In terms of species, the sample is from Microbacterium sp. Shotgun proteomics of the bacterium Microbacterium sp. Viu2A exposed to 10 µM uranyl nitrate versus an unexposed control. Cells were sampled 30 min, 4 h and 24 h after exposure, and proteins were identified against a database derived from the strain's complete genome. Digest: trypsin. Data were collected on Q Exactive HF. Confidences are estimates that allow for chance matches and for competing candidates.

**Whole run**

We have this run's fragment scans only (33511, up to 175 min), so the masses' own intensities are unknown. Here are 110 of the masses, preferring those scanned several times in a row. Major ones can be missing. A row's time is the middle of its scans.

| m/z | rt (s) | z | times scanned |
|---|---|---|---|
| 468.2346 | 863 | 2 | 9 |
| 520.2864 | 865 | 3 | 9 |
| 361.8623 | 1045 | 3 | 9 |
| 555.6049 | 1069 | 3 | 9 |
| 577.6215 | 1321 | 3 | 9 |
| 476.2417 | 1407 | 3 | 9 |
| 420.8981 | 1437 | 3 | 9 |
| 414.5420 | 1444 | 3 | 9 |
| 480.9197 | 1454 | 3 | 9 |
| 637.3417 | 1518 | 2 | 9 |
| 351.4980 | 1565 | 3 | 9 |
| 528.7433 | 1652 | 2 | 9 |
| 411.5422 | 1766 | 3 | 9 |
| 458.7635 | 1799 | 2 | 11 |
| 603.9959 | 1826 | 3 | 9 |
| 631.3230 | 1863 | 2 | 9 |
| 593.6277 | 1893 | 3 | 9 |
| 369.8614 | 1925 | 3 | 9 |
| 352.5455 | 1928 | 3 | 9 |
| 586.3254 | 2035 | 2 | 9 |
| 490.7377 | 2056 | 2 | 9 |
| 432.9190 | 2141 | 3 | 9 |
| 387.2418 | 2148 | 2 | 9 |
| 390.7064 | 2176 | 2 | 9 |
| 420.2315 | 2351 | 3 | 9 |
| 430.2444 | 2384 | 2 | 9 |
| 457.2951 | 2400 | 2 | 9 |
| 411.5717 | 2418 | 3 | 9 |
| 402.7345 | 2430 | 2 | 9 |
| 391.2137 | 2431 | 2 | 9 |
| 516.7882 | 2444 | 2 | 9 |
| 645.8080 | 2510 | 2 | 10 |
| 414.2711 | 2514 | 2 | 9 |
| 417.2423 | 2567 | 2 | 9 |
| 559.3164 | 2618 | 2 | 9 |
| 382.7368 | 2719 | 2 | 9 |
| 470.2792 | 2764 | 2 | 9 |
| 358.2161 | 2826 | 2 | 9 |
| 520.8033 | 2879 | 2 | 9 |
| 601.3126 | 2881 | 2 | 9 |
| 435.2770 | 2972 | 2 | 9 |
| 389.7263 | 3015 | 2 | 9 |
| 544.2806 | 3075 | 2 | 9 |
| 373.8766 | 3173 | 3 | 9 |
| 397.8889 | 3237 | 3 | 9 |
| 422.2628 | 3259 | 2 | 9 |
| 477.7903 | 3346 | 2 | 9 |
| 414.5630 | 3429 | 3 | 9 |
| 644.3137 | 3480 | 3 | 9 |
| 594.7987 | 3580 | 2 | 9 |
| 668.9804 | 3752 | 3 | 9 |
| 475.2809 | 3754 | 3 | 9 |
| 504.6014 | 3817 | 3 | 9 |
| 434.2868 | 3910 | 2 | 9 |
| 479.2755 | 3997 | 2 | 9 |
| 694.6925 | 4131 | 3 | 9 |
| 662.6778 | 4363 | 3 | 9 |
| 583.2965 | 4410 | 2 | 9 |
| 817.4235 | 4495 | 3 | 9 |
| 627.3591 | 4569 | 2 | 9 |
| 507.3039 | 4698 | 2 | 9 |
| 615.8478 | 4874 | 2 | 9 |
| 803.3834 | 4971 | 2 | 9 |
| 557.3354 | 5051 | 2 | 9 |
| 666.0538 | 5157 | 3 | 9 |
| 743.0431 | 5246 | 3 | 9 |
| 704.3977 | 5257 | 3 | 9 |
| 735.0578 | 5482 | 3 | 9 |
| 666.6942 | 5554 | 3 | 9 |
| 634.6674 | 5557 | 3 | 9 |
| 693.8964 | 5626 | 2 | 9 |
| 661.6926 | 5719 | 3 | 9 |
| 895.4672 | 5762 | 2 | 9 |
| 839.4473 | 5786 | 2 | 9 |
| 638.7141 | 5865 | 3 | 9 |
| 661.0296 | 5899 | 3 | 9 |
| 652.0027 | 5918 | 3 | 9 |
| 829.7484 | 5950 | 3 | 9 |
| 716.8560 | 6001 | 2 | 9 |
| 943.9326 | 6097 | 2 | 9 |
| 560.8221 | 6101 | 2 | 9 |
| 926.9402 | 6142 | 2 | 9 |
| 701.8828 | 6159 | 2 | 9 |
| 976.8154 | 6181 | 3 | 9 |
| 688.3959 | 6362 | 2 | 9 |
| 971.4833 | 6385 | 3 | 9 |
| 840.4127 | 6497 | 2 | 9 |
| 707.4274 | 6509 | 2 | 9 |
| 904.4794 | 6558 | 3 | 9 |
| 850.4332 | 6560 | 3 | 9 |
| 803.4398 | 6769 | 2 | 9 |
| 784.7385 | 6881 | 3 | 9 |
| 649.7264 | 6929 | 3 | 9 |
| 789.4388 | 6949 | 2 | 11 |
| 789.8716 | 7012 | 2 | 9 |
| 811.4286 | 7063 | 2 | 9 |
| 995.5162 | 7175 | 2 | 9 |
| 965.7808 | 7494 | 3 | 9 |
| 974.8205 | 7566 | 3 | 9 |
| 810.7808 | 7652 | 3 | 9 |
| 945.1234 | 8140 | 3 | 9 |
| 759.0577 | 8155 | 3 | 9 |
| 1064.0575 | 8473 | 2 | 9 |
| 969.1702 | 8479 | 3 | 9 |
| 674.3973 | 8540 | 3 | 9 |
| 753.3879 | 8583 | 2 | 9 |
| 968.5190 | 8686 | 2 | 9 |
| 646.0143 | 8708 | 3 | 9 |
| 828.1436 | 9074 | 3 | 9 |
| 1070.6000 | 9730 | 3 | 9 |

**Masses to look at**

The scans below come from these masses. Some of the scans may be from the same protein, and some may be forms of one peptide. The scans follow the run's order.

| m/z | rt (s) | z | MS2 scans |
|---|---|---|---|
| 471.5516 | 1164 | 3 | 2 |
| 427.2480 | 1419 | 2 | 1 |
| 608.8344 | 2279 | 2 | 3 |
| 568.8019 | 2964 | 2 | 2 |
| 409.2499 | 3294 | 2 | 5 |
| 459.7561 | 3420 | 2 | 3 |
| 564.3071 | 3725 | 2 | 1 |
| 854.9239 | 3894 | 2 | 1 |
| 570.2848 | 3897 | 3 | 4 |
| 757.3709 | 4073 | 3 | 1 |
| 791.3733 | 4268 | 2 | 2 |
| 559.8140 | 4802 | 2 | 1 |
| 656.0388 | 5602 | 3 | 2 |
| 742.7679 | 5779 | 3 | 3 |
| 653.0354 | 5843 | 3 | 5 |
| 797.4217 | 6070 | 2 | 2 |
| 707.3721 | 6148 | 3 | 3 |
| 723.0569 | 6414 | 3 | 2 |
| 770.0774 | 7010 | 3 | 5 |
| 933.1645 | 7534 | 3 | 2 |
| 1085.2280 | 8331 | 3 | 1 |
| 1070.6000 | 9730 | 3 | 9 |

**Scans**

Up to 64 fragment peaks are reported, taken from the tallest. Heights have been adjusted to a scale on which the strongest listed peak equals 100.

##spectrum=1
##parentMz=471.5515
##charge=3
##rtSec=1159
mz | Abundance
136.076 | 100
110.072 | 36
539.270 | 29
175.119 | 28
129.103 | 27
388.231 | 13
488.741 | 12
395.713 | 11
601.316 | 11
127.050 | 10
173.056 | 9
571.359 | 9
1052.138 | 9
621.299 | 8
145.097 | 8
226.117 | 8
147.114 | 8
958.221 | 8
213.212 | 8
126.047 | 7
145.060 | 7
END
Best hit: GDYTADEASATRR
How sure: good, 90%
Other contenders: none in contention
Labelled peaks:
imm Y 136.076
y10++ 539.270
y1 175.119
y9++ 488.741
y7++ 395.713
b2 173.056
a2 145.060

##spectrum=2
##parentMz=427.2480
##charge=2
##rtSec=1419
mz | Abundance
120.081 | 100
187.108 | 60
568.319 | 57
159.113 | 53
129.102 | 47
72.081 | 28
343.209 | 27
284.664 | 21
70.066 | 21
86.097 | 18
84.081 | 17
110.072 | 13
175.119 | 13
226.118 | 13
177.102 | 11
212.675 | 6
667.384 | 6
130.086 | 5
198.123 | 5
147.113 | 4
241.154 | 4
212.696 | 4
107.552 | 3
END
Best hit: SVVPQPAR
How sure: firm, 99%
Other contenders: none in contention
Labelled peaks:
b2 187.108
y5 568.319
a2 159.113
imm V 72.081
y3 343.209
y5++ 284.664
imm P 70.066
y1 175.119
internal-PQ 226.118
y6 667.384
internal-PQ-CO 198.123

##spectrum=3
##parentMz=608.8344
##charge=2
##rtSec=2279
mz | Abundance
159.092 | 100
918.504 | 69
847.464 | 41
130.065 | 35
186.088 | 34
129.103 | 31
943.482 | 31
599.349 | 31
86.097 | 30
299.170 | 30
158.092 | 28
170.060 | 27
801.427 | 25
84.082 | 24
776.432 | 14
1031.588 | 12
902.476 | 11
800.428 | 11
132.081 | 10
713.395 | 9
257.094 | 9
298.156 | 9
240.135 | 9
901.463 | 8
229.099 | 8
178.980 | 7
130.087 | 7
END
Best hit: NAIAASTAVTAAR
How sure: good, 90%
Other contenders: none in contention
Labelled peaks:
y10 918.504
y9 847.464
b2 186.088
imm L/I 86.097
b3 299.170
a2 158.092
y8 776.432
y11 1031.588

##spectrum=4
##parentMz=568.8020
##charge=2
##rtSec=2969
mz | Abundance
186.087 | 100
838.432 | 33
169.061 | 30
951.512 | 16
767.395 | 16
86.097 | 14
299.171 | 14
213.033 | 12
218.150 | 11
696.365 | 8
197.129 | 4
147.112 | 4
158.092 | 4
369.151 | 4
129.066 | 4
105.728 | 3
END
Best hit: GQIAASDYLAK
How sure: firm, 99%
Other contenders: none in contention
Labelled peaks:
b2 186.087
y8 838.432
b2-NH3 169.061
y9 951.512
y7 767.395
imm L/I 86.097
b3 299.171
y2 218.150
y1 147.112
a2 158.092

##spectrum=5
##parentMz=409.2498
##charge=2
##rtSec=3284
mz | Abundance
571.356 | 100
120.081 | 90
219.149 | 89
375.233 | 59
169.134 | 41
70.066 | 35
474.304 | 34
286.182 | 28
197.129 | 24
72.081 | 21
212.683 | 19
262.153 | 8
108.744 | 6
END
Best hit: FVPVLSR
How sure: firm, 99%
Other contenders: none in contention
Labelled peaks:
y5 571.356
imm F 120.081
a2 219.149
y3 375.233
internal-VP-CO 169.134
imm P 70.066
y4 474.304
y5++ 286.182
internal-VP 197.129
imm V 72.081
y2 262.153

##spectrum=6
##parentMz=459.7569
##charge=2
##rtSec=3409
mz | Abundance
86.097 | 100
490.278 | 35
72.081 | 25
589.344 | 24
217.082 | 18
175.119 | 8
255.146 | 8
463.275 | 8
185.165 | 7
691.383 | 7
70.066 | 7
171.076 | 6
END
Best hit: TDIVFAPR
How sure: firm, 99%
Other contenders: none in contention
Labelled peaks:
imm L/I 86.097
y4 490.278
imm V 72.081
y5 589.344
b2 217.082
y1 175.119
y2-NH3 255.146
imm P 70.066

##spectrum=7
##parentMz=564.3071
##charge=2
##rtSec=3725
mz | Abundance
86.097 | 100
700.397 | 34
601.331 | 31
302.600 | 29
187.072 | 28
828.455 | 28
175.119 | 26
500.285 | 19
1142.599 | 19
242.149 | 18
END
Best hit: DALQVTPLDR
How sure: firm, 99%
Other contenders: none in contention
Labelled peaks:
imm L/I 86.097
y6 700.397
y5 601.331
b2 187.072
y7 828.455
y1 175.119
y4 500.285
internal-LQ 242.149

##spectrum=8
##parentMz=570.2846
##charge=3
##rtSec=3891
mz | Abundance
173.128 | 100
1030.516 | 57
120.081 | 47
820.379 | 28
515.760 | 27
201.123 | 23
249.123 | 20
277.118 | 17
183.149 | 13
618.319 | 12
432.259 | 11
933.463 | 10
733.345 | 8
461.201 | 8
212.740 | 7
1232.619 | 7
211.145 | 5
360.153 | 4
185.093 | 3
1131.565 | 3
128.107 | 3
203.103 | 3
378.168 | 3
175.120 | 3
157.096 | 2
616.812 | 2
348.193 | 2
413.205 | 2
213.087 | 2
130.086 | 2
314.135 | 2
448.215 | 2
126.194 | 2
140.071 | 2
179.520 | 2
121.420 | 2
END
Best hit: SLFETTPLSDADKER
How sure: firm, 99%
Other contenders: none in contention
Labelled peaks:
a2 173.128
y9 1030.516
imm F 120.081
y7 820.379
y9++ 515.760
b2 201.123
internal-FE-CO 249.123
internal-FE 277.118
internal-PL-CO 183.149
y5 618.319
y3 432.259
y8 933.463
y6 733.345
y11 1232.619
internal-PL 211.145
internal-FET-H2O 360.153
internal-TT-H2O 185.093
y10 1131.565
internal-TT 203.103
internal-FET 378.168
y1 175.120
y11++ 616.812
b3 348.193
internal-PLSD 413.205

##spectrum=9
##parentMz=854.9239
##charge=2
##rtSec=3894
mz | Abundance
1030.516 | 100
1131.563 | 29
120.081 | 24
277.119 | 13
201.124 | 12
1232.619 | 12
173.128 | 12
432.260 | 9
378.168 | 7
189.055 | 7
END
Same neutral mass as scan 8, at another charge and at about the same time. Recurring here: scan 8's b2, y3, y9, y10 and y11.
Best hit: SLFETTPLSDADKER
How sure: good, 90%
Other contenders: none in contention
Labelled peaks:
y9 1030.516
y10 1131.563
imm F 120.081
internal-FE 277.119
b2 201.124
y11 1232.619
a2 173.128
y3 432.260
internal-FET 378.168

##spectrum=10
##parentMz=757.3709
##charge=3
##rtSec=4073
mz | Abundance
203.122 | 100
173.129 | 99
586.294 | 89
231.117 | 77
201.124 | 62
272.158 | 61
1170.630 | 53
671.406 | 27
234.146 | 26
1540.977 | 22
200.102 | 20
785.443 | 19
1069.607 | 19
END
Best hit: SLAAQVDADLDPEQTAEANRR
How sure: tentative, 60%
Other contenders: other [tentative, 40%]
Labelled peaks:
a2 173.129
y10++ 586.294
b2 201.124
b3 272.158
internal-AQ 200.102

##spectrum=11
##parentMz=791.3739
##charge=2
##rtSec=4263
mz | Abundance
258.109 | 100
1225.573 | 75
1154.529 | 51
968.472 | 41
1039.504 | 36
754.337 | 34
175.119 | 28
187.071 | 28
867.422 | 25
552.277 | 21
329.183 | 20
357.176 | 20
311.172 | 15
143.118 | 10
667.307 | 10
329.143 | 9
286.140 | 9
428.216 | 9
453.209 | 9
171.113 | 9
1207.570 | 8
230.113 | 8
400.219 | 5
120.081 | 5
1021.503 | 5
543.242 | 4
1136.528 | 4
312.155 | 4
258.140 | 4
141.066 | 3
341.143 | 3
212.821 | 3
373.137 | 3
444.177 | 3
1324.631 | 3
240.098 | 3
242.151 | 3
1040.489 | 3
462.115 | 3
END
Best hit: ADAVADATLSDVYDR
How sure: firm, 99%
Other contenders: none in contention
Labelled peaks:
b3 258.109
y11 1225.573
y10 1154.529
y8 968.472
y9 1039.504
y6 754.337
y1 175.119
b2 187.071
y7 867.422
y4 552.277
a4 329.183
b4 357.176
internal-AV-CO 143.118
y5 667.307
internal-DAV 286.140
b5 428.216
y3 453.209
internal-AV 171.113
y11-H2O 1207.570
a3 230.113
a5 400.219
y9-H2O 1021.503
b6 543.242
y10-H2O 1136.528
y12 1324.631
b3-H2O 240.098
internal-AVA 242.151

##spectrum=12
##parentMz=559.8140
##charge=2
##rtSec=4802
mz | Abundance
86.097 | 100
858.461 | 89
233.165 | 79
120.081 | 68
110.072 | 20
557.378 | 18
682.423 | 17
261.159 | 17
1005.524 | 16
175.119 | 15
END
Best hit: IFADDVVALR
How sure: good, 90%
Other contenders: none in contention
Labelled peaks:
imm L/I 86.097
y8 858.461
a2 233.165
imm F 120.081
y5 557.378
b2 261.159
y9 1005.524
y1 175.119

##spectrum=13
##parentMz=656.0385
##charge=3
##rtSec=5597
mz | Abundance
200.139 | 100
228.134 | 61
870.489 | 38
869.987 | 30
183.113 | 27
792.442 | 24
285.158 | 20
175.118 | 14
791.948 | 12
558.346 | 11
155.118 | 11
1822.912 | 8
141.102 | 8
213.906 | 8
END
Best hit: NIGVAFGHSLLALDNLRR
How sure: good, 90%
Other contenders: none in contention
Labelled peaks:
a2 200.139
b2 228.134
y16++ isotope 870.489
y16++ 869.987
y14++ isotope 792.442
b3 285.158
y1 175.118
y14++ 791.948
y4 558.346

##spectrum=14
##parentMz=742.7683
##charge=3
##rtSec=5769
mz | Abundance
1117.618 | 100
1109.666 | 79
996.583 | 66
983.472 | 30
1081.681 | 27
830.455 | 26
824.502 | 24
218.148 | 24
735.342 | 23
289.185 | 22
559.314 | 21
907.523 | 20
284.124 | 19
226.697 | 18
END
Best hit: IRGEIAALTALPKDELFVAAK
How sure: good, 90%
Other contenders: none in contention
Labelled peaks:
y10 1117.618
b11 1109.666
b10 996.583
b8 824.502
y2 218.148
y3 289.185
y10++ 559.314
b9-H2O 907.523

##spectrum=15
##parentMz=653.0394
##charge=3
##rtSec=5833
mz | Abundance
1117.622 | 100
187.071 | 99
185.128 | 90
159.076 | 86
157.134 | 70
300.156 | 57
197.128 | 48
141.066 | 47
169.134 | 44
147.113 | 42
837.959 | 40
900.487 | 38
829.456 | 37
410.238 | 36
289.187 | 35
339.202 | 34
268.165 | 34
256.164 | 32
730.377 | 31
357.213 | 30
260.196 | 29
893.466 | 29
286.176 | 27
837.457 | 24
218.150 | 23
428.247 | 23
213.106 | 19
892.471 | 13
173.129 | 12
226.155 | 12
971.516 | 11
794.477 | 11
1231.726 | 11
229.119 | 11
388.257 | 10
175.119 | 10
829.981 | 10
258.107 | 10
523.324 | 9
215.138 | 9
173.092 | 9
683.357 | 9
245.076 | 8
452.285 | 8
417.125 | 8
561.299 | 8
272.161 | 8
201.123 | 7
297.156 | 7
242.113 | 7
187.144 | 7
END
Relative to scan 14, this peptide measures about 269.19 Da lighter. Shared peaks include that scan's y2, y3 and y10.
Best hit: GEIAALTALPKDELFVAAK
How sure: firm, 99%
Other contenders: none in contention
Labelled peaks:
y10 1117.622
b2 187.071
a2 159.076
b3 300.156
y1 147.113
y3 289.187
y5++ 268.165
internal-IAA 256.164
internal-PKDELF 730.377
internal-AALT 357.213
internal-ALT 286.176
y2 218.150
y8 892.471
y4 388.257
a3 272.161
y2-NH3 201.123

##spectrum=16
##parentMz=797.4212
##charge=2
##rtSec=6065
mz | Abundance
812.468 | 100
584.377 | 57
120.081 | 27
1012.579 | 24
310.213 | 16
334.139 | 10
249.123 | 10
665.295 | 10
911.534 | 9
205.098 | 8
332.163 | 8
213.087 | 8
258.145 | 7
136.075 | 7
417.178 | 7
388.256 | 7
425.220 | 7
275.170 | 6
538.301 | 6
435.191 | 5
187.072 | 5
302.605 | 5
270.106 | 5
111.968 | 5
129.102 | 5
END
Best hit: FGETFTVPMPVIQK
How sure: firm, 99%
Other contenders: none in contention
Labelled peaks:
y7 812.468
y5 584.377
imm F 120.081
y9 1012.579
internal-PVI 310.213
b3 334.139
internal-TF 249.123
b6-H2O 665.295
y8 911.534
b2 205.098
y2-NH3 258.145
b4-H2O 417.178
y3 388.256
internal-VPMP 425.220
y2 275.170
internal-PMPVI 538.301
b4 435.191
internal-GE 187.072
y1-H2O 129.102

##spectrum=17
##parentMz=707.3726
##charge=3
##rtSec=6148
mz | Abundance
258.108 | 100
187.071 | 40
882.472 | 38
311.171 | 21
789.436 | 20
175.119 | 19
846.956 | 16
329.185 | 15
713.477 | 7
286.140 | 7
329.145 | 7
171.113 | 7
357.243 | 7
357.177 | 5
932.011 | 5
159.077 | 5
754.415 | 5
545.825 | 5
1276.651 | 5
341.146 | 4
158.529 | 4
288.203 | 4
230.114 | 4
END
Relative to scan 11, this peptide measures about 538.36 Da heavier. Recurring here: that scan's b2, b3, b4 and y1.
Best hit: ADAVADATLSDVYDRVGLLR
How sure: good, 90%
Other contenders: none in contention
Labelled peaks:
b3 258.108
b2 187.071
y16++ 882.472
y14++ 789.436
y1 175.119
y15++ 846.956
a4 329.185
y6 713.477
internal-DAV 286.140
internal-AV 171.113
y6++ 357.243
b4 357.177
y17++ 932.011
a2 159.077
y9++ 545.825
y2 288.203
a3 230.114

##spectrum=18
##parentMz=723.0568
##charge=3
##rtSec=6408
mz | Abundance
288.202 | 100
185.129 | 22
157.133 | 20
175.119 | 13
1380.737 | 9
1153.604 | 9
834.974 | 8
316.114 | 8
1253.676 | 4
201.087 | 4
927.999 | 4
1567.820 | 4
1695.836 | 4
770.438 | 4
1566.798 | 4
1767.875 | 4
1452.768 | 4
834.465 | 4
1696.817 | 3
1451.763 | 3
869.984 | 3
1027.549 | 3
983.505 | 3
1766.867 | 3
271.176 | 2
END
Best hit: IAEDAGAVAVMALERVPADIR
How sure: good, 90%
Other contenders: none in contention
Labelled peaks:
y2 288.202
b2 185.129
a2 157.133
y1 175.119
internal-AED 316.114
y11-NH3 1253.676
internal-AE 201.087
y14++ 770.438
y16++ 834.465
y17++ 869.984
y19-NH3++ 983.505
y2-NH3 271.176

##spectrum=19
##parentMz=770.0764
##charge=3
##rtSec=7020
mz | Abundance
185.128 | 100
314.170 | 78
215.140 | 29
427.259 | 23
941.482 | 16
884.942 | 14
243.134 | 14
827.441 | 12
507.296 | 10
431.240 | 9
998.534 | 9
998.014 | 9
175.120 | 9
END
Best hit: ALELLDDPAELDRILAENAAR
How sure: good, 90%
Other contenders: none in contention
Labelled peaks:
b2 185.128
b3 314.170
internal-LE-CO 215.140
b4 427.259
y17++ 941.482
y16++ 884.942
internal-LE 243.134
y15++ 827.441
y9++ 507.296
y4 431.240
y18++ 998.014
y1 175.120

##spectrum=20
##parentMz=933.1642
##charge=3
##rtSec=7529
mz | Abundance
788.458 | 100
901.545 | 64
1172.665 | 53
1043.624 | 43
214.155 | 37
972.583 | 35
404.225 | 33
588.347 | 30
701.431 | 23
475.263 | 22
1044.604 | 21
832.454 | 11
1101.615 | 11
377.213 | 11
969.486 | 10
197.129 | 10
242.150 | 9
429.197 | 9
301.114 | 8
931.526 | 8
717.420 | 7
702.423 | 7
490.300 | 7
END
Best hit: QIAETKQADLNANDIEAAISIIAGTAR
How sure: good, 90%
Other contenders: none in contention
Labelled peaks:
y8 788.458
y9 901.545
y12 1172.665
y11 1043.624
a2 214.155
y10 972.583
y4 404.225
y6 588.347
y7 701.431
y5 475.263
b2 242.150
internal-DIEA 429.197
internal-AND 301.114

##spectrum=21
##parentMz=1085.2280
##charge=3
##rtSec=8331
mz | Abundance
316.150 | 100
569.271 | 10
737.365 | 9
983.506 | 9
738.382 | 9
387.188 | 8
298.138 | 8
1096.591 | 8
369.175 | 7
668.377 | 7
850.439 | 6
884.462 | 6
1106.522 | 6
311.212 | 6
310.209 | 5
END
Best hit: AIQAGQVDTVLPAPVWADPAEAPIVVEEAPAE
How sure: tentative, 60%
Other contenders: other [tentative, 40%]
Labelled peaks:
y3 316.150
internal-PVWAD 569.271
b10 983.506
y4 387.188
y3-H2O 298.138
b11 1096.591
y4-H2O 369.175
b7 668.377
b9 884.462

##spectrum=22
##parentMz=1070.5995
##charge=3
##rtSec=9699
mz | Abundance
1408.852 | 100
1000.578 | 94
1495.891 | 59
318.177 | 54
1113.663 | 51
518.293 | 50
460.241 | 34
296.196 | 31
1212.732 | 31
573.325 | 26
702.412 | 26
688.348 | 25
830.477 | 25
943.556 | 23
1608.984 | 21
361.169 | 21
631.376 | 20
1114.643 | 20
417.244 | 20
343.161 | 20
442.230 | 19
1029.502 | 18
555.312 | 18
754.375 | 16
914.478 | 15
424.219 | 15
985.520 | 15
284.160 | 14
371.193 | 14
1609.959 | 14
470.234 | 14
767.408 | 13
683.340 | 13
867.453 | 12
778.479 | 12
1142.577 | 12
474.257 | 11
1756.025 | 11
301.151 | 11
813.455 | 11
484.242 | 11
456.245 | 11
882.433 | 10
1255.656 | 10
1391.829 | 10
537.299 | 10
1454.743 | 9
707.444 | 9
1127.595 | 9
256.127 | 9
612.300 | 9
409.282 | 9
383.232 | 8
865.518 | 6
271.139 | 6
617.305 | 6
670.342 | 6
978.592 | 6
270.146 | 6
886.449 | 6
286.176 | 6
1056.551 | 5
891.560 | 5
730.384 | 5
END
Best hit: no peptide assigned

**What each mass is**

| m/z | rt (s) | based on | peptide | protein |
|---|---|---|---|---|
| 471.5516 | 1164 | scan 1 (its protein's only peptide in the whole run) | GDYTADEASATRR | Uncharacterized protein (A0AAD3ZY80) (rests on one peptide) |
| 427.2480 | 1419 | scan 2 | SVVPQPAR | AAA family ATPase (A0AAD3X890) |
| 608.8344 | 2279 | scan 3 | NAIAASTAVTAAR | L-serine dehydratase (A0AAJ5VCH3) |
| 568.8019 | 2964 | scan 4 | GQIAASDYLAK | purB |
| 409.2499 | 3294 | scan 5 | FVPVLSR | AAA family ATPase (A0AAD3X890) |
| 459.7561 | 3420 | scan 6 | TDIVFAPR | L-serine dehydratase (A0AAJ5VCH3) |
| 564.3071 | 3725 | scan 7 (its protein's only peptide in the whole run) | DALQVTPLDR | TatD family hydrolase (A0AAJ5SHN1) (rests on one peptide) |
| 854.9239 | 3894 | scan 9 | SLFETTPLSDADKER | purB |
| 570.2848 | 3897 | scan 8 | SLFETTPLSDADKER | purB |
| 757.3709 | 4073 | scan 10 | SLAAQVDADLDPEQTAEANRR (uncertain) | L-serine dehydratase (A0AAJ5VCH3), if the peptide is right |
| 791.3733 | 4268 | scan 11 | ADAVADATLSDVYDR | trpS |
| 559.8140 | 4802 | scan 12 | IFADDVVALR | smc |
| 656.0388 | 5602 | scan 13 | NIGVAFGHSLLALDNLRR | purB |
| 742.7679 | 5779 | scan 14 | IRGEIAALTALPKDELFVAAK | pdxS |
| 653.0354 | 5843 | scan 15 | GEIAALTALPKDELFVAAK | pdxS |
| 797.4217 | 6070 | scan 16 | FGETFTVPMPVIQK | trpS |
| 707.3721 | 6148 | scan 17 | ADAVADATLSDVYDRVGLLR | trpS |
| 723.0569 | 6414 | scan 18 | IAEDAGAVAVMALERVPADIR | pdxS |
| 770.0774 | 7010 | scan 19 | ALELLDDPAELDRILAENAAR | trpS |
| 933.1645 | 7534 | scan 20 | QIAETKQADLNANDIEAAISIIAGTAR | rplK |
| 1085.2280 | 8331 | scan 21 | AIQAGQVDTVLPAPVWADPAEAPIVVEEAPAE (uncertain) | Uncharacterized protein (A0A4Y4B6C6), if the peptide is right |
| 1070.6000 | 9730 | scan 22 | no label | - |

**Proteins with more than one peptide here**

- Scans 2 and 5: 2 peptides of AAA family ATPase (F6W70_10435, A0AAD3X890, Microbacterium maritypicum). These scans cover residues 223-230 and 318-324 of its 565 residues.
- Scans 3 and 6: 2 peptides of L-serine dehydratase (PWF71_03410, A0AAJ5VCH3, Microbacterium maritypicum). These scans cover residues 112-119 and 442-454 of its 500 residues. Scan 10 may belong here too.
- Scans 4, 8, 9 and 13: 3 peptides of Adenylosuccinate lyase (purB, A0ACD4BAY7, Microbacterium maritypicum). These scans cover residues 54-68, 197-207 and 346-363 of its 460 residues.
- Scans 11, 16, 17 and 19: 4 peptides of Tryptophan--tRNA ligase (trpS, A0AAJ5VDB3, Microbacterium maritypicum). These scans cover residues 170-183 and 292-332 of its 334 residues.
- Scans 14, 15 and 18: 3 peptides of Pyridoxal 5'-phosphate synthase subunit PdxS (pdxS, A0AAD3X558, Microbacterium maritypicum). These scans cover residues 36-56 and 170-190 of its 297 residues.